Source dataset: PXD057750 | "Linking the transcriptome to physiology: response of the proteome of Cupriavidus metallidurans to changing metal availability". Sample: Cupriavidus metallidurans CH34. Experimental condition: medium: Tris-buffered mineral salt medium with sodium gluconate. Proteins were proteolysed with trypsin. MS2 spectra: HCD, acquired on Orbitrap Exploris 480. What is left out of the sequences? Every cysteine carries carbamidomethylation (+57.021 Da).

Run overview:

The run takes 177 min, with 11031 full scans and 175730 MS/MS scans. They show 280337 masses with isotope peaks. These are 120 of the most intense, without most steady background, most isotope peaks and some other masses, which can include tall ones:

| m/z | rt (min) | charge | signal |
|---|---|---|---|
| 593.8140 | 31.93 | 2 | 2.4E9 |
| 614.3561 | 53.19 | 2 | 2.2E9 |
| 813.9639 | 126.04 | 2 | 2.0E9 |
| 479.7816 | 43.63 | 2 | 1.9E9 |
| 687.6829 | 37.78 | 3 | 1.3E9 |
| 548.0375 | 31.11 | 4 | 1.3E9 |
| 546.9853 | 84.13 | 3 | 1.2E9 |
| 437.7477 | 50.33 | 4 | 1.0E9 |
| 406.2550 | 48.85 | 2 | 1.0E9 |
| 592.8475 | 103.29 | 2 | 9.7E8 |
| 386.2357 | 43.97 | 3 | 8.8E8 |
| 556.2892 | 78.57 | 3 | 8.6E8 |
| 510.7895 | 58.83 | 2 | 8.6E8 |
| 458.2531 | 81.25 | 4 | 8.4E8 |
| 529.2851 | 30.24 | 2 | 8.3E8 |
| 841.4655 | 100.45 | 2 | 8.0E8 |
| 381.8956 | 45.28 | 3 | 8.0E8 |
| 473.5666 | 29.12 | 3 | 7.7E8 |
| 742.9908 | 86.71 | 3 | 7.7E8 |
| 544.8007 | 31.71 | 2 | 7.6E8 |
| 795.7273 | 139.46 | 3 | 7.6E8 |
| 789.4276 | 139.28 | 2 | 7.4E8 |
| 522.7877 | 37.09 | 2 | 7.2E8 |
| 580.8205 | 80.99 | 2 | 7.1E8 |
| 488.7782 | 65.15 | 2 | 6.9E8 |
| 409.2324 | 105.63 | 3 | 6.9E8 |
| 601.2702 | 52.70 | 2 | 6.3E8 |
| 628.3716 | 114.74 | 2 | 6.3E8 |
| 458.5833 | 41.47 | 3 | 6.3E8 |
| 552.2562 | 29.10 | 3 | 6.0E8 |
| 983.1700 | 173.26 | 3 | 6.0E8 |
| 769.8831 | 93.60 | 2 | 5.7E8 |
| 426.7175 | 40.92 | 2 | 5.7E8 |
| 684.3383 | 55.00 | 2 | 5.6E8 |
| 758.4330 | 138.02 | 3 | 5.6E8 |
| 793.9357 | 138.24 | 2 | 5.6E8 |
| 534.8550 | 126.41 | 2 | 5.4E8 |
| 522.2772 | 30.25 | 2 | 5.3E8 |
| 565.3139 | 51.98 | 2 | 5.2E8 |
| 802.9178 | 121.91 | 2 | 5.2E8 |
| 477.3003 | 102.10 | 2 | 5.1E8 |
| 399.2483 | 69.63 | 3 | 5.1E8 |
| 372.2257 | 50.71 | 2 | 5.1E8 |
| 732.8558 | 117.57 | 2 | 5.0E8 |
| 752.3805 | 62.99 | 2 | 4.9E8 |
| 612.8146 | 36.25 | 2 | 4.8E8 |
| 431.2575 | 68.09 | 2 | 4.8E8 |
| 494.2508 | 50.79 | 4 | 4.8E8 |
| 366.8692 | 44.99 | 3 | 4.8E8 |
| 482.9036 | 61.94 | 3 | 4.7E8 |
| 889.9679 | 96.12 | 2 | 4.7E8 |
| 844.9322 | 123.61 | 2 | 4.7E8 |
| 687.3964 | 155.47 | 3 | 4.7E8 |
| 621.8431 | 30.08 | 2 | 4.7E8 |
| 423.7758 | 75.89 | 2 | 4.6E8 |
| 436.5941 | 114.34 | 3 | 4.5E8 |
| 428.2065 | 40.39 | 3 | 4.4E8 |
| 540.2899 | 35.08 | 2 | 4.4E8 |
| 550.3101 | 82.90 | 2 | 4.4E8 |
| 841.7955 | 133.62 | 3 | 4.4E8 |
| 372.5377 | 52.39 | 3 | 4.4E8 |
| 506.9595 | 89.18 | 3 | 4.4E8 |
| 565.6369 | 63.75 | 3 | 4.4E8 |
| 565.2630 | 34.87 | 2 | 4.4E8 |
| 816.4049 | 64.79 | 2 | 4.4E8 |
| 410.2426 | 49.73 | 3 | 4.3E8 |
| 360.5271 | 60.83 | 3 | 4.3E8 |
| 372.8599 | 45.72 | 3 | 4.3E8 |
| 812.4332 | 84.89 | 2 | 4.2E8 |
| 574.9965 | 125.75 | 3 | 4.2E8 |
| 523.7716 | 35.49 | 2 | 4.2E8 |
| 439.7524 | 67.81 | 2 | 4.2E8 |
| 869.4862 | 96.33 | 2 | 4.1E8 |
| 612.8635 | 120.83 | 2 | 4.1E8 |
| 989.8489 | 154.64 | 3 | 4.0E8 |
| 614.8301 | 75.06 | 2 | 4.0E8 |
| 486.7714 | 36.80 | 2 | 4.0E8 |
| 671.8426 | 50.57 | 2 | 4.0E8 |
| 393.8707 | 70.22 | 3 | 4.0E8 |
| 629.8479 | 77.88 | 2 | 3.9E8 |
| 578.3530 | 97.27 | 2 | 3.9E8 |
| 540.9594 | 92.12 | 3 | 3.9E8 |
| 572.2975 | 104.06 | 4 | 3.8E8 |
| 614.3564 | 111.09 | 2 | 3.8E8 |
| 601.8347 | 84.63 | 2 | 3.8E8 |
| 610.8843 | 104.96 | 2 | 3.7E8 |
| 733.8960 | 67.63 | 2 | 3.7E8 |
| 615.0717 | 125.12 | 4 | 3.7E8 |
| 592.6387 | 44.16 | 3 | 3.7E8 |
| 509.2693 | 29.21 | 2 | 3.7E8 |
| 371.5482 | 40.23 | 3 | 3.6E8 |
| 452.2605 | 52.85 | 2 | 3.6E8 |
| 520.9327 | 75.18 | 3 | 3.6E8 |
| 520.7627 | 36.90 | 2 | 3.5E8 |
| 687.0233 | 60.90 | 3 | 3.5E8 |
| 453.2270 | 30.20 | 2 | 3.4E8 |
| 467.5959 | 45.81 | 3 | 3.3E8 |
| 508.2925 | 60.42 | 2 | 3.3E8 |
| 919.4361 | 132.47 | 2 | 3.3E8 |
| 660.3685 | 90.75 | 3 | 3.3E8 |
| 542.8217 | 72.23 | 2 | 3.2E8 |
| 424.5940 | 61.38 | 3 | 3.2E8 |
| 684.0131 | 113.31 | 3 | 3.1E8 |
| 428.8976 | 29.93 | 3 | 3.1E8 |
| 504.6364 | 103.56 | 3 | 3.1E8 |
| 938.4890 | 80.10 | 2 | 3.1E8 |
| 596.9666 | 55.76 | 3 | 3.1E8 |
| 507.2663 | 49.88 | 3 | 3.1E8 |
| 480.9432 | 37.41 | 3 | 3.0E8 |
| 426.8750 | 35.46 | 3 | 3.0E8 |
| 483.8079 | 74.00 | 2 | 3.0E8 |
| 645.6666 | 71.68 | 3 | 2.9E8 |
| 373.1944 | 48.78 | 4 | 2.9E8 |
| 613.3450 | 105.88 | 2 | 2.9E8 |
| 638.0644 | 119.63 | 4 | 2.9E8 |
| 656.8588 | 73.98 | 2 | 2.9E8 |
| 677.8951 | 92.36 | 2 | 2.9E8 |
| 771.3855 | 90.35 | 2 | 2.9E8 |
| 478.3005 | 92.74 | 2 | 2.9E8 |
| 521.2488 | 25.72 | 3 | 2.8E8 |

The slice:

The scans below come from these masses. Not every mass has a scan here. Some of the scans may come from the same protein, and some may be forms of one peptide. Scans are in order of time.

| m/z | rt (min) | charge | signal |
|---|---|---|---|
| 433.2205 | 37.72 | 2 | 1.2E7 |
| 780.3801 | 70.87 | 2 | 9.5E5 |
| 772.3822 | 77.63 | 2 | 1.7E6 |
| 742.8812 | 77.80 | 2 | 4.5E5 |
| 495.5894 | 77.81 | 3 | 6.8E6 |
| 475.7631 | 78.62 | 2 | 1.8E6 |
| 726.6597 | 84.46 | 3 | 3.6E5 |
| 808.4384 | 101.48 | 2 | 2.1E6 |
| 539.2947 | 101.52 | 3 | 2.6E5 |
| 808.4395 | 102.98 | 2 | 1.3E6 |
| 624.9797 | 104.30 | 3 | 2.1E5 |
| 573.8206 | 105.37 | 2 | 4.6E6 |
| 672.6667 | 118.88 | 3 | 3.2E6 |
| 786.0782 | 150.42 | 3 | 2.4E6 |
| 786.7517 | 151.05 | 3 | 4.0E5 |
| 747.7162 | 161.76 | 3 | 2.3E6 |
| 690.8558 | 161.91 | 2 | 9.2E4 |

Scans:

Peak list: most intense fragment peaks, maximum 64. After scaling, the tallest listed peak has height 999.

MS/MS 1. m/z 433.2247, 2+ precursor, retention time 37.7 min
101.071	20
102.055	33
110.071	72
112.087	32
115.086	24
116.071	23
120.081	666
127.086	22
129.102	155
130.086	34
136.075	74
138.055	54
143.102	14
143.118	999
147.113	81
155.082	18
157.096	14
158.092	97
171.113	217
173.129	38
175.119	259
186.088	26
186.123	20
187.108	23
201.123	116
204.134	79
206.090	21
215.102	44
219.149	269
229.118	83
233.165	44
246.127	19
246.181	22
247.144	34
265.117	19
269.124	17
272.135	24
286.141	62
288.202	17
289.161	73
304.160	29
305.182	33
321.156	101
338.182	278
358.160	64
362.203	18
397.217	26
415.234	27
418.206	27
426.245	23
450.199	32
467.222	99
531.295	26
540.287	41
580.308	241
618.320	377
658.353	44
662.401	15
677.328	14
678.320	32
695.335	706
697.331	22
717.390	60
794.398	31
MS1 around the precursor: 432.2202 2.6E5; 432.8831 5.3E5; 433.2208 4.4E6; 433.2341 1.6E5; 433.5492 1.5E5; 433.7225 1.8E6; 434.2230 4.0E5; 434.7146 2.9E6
Annotated peaks: y1 (175.119), y2 (338.182), y3 (467.222), y4 (580.308), y5 (695.335), y6 (794.398), b2 (171.113), b3 (286.141), y1-NH3 (158.092), y2-NH3 (321.156), y3-NH3 (450.199), y5-H2O (677.328), a2 (143.118), internal VD-CO (187.108), internal DL-CO (201.123), internal VD (215.102), internal DL (229.118), internal DLE (358.160), imm E (102.055), imm R-NH3 (112.087), imm Y (136.075)
Proposed peptide: AVDLEYR (almost certain)
Source protein: Ribonucleoside-diphosphate reductase subunit beta (nrdB, Q1LIR7)

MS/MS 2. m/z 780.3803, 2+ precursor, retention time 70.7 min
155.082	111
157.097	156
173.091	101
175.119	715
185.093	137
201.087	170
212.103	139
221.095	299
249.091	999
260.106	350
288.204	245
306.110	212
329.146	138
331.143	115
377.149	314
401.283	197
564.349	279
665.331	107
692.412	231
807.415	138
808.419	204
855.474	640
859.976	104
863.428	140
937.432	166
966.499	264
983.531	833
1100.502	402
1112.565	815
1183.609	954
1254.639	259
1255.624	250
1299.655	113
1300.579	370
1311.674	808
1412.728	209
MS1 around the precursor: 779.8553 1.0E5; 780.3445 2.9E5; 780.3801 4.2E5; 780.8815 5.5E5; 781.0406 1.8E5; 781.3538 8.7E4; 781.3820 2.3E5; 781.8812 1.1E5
Annotated peaks: y1 (175.119), y2 (288.204), y3 (401.283), y4 (564.349), y5 (692.412), y6 (855.474), y7 (983.531), y8 (1112.565), y9 (1183.609), y10 (1254.639), y11 (1311.674), y12 (1412.728), b2 (249.091), b3 (306.110), b4 (377.149), y7-NH3 (966.499), b2-CH4SO (185.093), a2 (221.095), internal AE-CO (173.091), internal AE (201.087), internal AEQ (329.146)
Proposed peptide: M[Oxidation]TGAAEQYQYILR (almost certain)
Source protein: Ribonucleoside-diphosphate reductase subunit beta (nrdB, Q1LIR7)

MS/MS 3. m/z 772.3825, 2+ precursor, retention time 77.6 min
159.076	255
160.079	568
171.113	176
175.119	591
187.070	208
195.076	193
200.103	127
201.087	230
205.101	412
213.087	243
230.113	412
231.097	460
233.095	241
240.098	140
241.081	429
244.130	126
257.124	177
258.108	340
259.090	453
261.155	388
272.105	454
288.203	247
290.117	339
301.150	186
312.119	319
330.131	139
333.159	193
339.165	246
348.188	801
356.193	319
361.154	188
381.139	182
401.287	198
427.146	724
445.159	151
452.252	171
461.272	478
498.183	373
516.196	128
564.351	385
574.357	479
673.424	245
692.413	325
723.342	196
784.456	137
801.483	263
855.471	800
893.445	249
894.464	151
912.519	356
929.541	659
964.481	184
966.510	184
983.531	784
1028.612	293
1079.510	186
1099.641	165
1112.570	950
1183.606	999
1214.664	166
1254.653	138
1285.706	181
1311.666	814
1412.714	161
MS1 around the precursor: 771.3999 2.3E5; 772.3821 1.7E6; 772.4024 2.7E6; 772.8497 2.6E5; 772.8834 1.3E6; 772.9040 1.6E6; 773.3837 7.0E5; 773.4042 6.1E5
Relative to scan 2, the neutral mass is about 16.00 Da lighter. Shared peaks include scan 2's y5, y6, y7, y8, y9, y10, y11 and y12. Moved by the same mass: scan 2's b2 to 233.095, b3 to 290.117, b4 to 361.154.
Annotated peaks: y1 (175.119), y2 (288.203), y3 (401.287), y4 (564.351), y5 (692.413), y6 (855.471), y7 (983.531), y8 (1112.570), y9 (1183.606), y10 (1254.653), y11 (1311.666), y12 (1412.714), b2 (233.095), b3 (290.117), b4 (361.154), y7-NH3 (966.510), b3-H2O (272.105), a2 (205.101), a4 (333.159), internal GAA (200.103), internal TGA (230.113), internal TGAA (301.150)
Proposed peptide: MTGAAEQYQYILR (almost certain)
Source protein: Ribonucleoside-diphosphate reductase subunit beta (nrdB, Q1LIR7)
Probable second peptide in the scan: EEADAVQQVLLSNK, charge 2, m/z 772.40; its peaks: b2 (259.090), y2 (261.155), b3 (330.131), y3 (348.188), b4 (445.159), y4 (461.272), b5 (516.196), y5 (574.357), y6 (673.424), y7 (801.483), y8 (929.541), y9 (1028.612), y10 (1099.641), y12 (1285.706)

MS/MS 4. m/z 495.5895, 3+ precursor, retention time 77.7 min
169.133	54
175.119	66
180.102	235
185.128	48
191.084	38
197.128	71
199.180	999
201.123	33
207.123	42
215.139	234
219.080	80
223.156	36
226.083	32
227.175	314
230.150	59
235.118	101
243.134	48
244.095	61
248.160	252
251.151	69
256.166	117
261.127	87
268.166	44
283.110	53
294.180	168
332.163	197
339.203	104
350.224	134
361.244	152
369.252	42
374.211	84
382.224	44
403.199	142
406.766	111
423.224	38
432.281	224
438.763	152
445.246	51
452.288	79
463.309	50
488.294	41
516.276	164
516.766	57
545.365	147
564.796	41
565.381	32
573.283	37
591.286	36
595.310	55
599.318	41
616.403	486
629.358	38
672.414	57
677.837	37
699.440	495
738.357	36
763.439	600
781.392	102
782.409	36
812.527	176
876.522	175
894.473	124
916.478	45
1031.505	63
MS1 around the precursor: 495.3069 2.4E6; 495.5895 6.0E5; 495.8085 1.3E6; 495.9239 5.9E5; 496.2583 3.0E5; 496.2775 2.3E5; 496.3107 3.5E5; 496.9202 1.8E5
Annotated peaks: y2 (294.180), y3 (423.224), y5 (595.310), y6 (781.392), y7 (894.473), y8²⁺ (516.276), y9²⁺ (564.796), b2 (243.134), b5 (591.286), b5-H2O (573.283), a2 (215.139)
Proposed peptide: LENPHLWTAEFK (highly likely)
Source protein: Ribonucleoside-diphosphate reductase subunit beta (nrdB, Q1LIR7)
Probable second peptide in the scan: ILM[Oxidation]ALALTK, charge 2, m/z 495.31; its peaks: b2 (227.175), y2 (248.160), y3 (361.244), b3 (374.211), y4 (432.281), b4 (445.246), y5 (545.365), y6 (616.403), y7 (763.439), y8 (876.522)

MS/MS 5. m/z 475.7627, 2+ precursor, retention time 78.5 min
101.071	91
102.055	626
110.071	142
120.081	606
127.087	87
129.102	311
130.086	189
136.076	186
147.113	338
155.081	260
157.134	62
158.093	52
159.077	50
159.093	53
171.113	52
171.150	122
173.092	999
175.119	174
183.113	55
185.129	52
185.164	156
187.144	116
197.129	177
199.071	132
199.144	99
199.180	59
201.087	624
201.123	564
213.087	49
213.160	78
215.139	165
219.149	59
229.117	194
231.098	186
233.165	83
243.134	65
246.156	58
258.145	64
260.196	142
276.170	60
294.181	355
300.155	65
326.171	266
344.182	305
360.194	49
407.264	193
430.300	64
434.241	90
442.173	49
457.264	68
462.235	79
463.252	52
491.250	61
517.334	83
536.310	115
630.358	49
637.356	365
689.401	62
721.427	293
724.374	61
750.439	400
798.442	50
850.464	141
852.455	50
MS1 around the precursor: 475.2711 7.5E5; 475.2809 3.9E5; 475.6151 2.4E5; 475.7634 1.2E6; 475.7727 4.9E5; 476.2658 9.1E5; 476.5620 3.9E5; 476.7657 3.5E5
Annotated peaks: y1 (147.113), y2 (294.181), y3 (407.264), y4 (536.310), y5 (637.356), y6 (750.439), b2 (201.087), y1-H2O (129.102), y1-NH3 (130.086), y2-H2O (276.170), a2 (173.092), internal EIT-H2O (326.171), internal EIT (344.182), internal ITEL (457.264), internal TELF (491.250), imm E (102.055), imm F (120.081)
Proposed peptide: AEITELFK (almost certain)
Source protein: Ribonucleoside-diphosphate reductase subunit beta (nrdB, Q1LIR7)
Probable second peptide in the scan: VEGFSGLLK, charge 2, m/z 475.27; its peaks: b2 (229.117), y2 (260.196), y4 (430.300), y5 (517.334), y7 (721.427), y8 (850.464)

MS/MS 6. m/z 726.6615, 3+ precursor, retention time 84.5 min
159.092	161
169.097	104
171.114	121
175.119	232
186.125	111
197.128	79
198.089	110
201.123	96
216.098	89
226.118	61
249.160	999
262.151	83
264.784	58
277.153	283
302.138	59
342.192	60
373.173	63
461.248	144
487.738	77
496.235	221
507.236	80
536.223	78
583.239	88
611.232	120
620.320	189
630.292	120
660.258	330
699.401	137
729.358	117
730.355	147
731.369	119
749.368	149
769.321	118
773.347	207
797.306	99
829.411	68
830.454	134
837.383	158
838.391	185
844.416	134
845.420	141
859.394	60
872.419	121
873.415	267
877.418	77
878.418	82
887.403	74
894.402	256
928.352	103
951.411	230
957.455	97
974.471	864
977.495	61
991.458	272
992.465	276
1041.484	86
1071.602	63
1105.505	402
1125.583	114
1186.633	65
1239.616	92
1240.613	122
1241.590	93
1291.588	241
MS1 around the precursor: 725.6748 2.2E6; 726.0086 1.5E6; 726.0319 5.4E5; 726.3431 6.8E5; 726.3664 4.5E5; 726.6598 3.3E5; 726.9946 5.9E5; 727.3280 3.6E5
Annotated peaks: y1 (175.119), y2 (262.151), y4 (507.236), y5 (620.320), y6 (749.368), y7 (877.418), y8 (974.471), y8²⁺ (487.738), y9 (1105.505), y10 (1291.588), y16²⁺ (951.411), b2 (277.153), y8-NH3 (957.455), a2 (249.160), internal PQ (226.118), imm W (159.092), y7 M+1 (878.418)
Proposed peptide: YLAGCANHWMPQEINMSR (almost certain)
Source protein: Ribonucleoside-diphosphate reductase subunit beta (nrdB, Q1LIR7)

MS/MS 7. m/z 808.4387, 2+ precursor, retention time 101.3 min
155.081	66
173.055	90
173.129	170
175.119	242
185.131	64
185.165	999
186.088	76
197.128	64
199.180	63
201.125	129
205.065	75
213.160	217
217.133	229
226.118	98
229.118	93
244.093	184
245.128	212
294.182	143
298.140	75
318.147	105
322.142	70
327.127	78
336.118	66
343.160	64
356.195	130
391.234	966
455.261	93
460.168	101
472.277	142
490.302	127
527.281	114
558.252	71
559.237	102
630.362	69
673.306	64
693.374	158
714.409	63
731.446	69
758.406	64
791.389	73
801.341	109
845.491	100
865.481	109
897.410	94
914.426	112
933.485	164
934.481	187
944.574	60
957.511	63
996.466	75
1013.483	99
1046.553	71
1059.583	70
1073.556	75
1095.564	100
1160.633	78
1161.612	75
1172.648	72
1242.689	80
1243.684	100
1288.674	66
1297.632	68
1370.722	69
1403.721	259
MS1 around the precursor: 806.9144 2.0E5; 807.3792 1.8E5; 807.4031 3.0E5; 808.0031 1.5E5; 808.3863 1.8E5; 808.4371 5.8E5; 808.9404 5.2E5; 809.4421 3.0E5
Annotated peaks: y2 (294.182), y3 (391.234), y4 (490.302), y6 (731.446), y7 (845.491), y9 (1059.583), y10 (1160.633), y13 (1403.721), b2 (213.160), b10 (1013.483), b10-NH3 (996.466), a2 (185.165), internal N[Deamidated]G (173.055), internal VP (197.128), internal IN[Deamidated]-CO (201.125), internal PF-CO (217.133), internal IN[Deamidated] (229.118), internal N[Deamidated]GA (244.093), internal PF (245.128), internal NQL (356.195), internal VNQL (455.261)
Proposed peptide: VIN[Deamidated]GATDVNQLVPFK (highly likely)
Source protein: Ribonucleoside-diphosphate reductase subunit beta (nrdB, Q1LIR7)

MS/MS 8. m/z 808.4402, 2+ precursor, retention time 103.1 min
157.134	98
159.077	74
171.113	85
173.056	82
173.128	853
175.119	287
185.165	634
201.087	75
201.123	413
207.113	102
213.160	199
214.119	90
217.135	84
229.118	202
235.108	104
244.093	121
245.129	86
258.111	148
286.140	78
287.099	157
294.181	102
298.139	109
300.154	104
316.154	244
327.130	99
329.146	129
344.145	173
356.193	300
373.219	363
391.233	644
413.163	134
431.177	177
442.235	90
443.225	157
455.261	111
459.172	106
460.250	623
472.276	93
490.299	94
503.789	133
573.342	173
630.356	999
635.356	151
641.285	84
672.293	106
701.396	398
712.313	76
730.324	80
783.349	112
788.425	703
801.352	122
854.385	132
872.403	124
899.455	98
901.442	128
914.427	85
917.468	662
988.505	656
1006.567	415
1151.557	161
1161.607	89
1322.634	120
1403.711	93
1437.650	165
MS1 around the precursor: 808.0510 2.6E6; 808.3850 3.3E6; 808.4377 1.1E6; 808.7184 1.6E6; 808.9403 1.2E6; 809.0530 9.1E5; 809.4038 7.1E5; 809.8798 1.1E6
Annotated peaks: none
Proposed peptide: unassigned

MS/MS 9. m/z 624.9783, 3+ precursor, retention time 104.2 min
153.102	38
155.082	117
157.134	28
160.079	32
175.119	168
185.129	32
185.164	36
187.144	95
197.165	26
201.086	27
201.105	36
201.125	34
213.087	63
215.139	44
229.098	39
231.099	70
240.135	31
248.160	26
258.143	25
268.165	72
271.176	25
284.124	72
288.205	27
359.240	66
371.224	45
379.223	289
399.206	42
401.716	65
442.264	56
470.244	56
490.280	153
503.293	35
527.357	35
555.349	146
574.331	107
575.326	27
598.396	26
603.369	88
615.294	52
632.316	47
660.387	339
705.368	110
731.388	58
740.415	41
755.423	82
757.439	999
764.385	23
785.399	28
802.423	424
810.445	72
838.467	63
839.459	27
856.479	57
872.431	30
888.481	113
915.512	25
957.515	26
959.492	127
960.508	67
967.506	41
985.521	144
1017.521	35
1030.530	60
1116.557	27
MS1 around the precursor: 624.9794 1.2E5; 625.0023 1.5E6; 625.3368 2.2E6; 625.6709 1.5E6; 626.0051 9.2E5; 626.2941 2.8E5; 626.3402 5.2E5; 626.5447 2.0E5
Annotated peaks: none
Proposed peptide: unassigned
Some peaks fit a peptide that may have been co-isolated: KEIAIAETEMPGLMAIR, charge 3, m/z 625.00; its peaks: y1 (175.119), b2 (258.143), y2 (288.205), y3 (359.240), b4 (442.264), y4 (490.280), b5 (555.349), y5 (603.369), y6 (660.387), y7 (757.439), b8 (856.479), y8 (888.481), b9 (985.521), y9 (1017.521), b10 (1116.557)

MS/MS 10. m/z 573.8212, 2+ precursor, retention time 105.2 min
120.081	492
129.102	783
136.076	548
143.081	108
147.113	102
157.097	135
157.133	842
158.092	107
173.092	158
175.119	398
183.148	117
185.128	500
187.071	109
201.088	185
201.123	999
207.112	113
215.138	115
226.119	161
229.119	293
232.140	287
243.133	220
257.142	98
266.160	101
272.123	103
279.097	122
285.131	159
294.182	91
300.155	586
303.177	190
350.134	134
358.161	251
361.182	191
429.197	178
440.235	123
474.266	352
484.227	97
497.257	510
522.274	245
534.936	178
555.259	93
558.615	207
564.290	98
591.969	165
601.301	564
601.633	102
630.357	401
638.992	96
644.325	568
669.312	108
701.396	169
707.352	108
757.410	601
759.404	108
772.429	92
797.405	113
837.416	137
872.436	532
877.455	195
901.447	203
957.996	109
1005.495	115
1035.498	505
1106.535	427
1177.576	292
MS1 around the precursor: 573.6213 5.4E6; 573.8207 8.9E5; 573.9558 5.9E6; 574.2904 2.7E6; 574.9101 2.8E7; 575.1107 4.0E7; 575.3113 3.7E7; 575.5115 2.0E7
Annotated peaks: y1 (147.113), y2 (294.182), y4 (522.274), y6 (707.352), y8 (877.455), b2 (157.097), a2 (129.102), imm F (120.081)
Proposed peptide: GVLGLNAPMFK (highly likely)
Source protein: Ribonucleoside-diphosphate reductase subunit beta (nrdB, Q1LIR7)
Probable second peptide in the scan: LADIEAAYDLFGHQR, charge 3, m/z 573.62; its peaks: y1 (175.119), b2 (185.128), b3 (300.155), y2 (303.177), y3 (440.235), y4 (497.257), y5 (644.325), y6 (757.410), y7 (872.436), y8 (1035.498), y9 (1106.535), y10 (1177.576)

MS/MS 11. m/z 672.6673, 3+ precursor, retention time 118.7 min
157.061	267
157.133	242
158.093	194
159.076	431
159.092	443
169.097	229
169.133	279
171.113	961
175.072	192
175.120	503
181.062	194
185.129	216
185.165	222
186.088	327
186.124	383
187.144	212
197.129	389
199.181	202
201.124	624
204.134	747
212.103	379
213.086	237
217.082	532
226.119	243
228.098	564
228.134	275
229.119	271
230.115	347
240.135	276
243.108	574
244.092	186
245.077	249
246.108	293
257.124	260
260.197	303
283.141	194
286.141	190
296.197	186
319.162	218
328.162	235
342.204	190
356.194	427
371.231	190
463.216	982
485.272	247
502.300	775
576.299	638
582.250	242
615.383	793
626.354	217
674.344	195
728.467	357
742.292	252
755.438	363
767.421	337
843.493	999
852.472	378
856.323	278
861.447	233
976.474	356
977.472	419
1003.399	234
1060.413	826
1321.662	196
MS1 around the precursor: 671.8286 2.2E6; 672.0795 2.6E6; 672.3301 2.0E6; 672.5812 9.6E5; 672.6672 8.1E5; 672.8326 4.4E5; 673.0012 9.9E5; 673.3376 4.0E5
Annotated peaks: y2 (260.197), y4 (502.300), y5 (615.383), y6 (728.467), y7 (843.493), b2 (245.077), b5 (582.250), b6 (742.292), b7 (856.323), b8 (1003.399), b9 (1060.413), y3-NH3 (371.231), y4-NH3 (485.272), a2 (217.082), internal GID (286.141), internal IDL (342.204), internal INQ (356.194)
Proposed peptide: DESLHCNFGIDLINQIK (almost certain)
Source protein: Ribonucleoside-diphosphate reductase subunit beta (nrdB, Q1LIR7)

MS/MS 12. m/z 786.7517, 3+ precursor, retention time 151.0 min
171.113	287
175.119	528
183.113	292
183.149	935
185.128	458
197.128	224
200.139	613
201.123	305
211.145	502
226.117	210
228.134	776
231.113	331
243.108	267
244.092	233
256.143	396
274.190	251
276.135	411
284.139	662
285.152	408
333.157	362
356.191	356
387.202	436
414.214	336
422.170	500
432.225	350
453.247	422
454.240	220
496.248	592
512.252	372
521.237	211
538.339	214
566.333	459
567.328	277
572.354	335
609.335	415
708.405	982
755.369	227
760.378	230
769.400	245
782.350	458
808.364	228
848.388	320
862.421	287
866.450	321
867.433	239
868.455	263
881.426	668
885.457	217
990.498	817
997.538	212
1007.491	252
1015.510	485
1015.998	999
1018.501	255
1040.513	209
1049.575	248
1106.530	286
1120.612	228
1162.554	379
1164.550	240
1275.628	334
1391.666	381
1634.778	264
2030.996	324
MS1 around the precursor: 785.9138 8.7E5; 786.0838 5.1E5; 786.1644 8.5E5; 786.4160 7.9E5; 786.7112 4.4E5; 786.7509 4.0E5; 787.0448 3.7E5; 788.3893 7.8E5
Annotated peaks: y1 (175.119), y4 (496.248), y5 (609.335), y6 (708.405), y9 (1049.575), y10 (1120.612), b2 (228.134), b3 (285.152), b4 (432.225), b4-H2O (414.214), a2 (200.139)
Proposed peptide: NLGFFVTADSLAANNIVLGTYR at M+2 (highly likely)
Source protein: Ribonucleoside-diphosphate reductase subunit beta (nrdB, Q1LIR7)

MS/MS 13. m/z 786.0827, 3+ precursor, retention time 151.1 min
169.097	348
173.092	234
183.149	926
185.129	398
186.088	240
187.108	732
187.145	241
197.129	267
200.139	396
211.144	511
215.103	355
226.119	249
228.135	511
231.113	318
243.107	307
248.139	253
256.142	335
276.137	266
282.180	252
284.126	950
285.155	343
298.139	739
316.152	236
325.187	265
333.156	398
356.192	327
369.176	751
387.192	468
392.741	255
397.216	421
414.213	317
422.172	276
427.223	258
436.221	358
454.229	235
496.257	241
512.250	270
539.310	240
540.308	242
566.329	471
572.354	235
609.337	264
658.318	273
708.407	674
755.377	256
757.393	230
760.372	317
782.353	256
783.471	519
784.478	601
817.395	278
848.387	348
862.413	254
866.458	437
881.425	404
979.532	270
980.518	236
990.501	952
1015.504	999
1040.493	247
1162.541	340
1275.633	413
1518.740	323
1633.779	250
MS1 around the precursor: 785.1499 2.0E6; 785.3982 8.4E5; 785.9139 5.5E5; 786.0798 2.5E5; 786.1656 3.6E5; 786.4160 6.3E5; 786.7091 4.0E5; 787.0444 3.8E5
Annotated peaks: y4 (496.257), y5 (609.337), y6 (708.407), b2 (228.135), b3 (285.155), b4-H2O (414.213), b15-NH3 (1518.740), a2 (200.139)
Proposed peptide: NLGFFVTADSLAANNIVLGTYR (about even)
Source protein: Ribonucleoside-diphosphate reductase subunit beta (nrdB, Q1LIR7), if the peptide is right

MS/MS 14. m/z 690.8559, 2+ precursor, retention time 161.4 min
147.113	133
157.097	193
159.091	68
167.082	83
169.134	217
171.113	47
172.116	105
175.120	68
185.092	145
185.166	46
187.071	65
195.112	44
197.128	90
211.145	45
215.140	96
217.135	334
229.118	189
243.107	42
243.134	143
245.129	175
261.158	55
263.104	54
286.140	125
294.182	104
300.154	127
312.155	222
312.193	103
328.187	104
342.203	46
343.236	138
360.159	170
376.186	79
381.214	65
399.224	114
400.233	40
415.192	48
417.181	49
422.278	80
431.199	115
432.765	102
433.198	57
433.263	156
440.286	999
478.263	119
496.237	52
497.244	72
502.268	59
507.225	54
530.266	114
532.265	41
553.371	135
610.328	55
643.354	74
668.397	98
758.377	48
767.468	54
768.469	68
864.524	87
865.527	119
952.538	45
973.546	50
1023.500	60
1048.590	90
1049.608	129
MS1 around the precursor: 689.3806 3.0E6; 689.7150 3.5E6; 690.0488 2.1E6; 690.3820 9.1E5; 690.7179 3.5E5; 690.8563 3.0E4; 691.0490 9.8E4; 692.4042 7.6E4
Annotated peaks: y1 (147.113), y2 (294.182), y3 (381.214), y4 (478.263), y9 (1023.500), b2 (245.129), a2 (217.135)
Proposed peptide: PFIDTLTDPSFK (highly likely)
Source protein: Ribonucleoside-diphosphate reductase subunit beta (nrdB, Q1LIR7)

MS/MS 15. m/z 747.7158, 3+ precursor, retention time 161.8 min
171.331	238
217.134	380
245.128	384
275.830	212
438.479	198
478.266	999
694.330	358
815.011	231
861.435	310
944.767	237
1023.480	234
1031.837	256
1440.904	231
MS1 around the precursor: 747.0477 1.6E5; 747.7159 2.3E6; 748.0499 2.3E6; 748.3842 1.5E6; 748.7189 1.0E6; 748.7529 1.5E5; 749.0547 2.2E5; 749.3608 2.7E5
Annotated peaks: y4 (478.266), y6 (694.330), y9 (1023.480), b7 (861.435), internal PF-CO (217.134), internal PF (245.128)
Proposed peptide: DKDEFLIPFIDTLTDPSFK (about even)
Source protein: Ribonucleoside-diphosphate reductase subunit beta (nrdB, Q1LIR7), if the peptide is right

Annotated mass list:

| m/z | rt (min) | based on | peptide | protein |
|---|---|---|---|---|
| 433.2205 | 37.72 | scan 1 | AVDLEYR | nrdB |
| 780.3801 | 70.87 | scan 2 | M[Oxidation]TGAAEQYQYILR | nrdB |
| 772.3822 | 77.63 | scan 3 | MTGAAEQYQYILR | nrdB |
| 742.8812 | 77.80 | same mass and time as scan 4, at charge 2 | LENPHLWTAEFK | nrdB |
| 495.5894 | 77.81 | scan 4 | LENPHLWTAEFK | nrdB |
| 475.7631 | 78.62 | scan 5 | AEITELFK | nrdB |
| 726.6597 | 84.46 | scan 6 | YLAGCANHWMPQEINMSR | nrdB |
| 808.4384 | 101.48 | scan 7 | VIN[Deamidated]GATDVNQLVPFK | nrdB |
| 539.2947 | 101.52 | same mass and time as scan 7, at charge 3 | VIN[Deamidated]GATDVNQLVPFK | nrdB |
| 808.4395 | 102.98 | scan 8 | unlabelled | - |
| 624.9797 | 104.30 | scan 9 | unlabelled | - |
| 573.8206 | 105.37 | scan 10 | GVLGLNAPMFK | nrdB |
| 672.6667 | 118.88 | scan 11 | DESLHCNFGIDLINQIK | nrdB |
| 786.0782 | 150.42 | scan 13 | NLGFFVTADSLAANNIVLGTYR (uncertain) | nrdB, if the peptide is right |
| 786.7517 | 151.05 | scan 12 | NLGFFVTADSLAANNIVLGTYR at M+2 | nrdB |
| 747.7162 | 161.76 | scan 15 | DKDEFLIPFIDTLTDPSFK (uncertain) | nrdB, if the peptide is right |
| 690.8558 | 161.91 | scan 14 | PFIDTLTDPSFK | nrdB |

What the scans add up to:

- Scans 1, 2, 3, 4, 5, 6, 7, 10, 11, 12 and 14: 10 peptides of Ribonucleoside-diphosphate reductase subunit beta (nrdB, Q1LIR7). These scans cover residues 67-81, 89-106, 128-149, 207-218, 260-309, 311-317 and 326-336 of its 395 residues. Scans 13 and 15 may belong here too.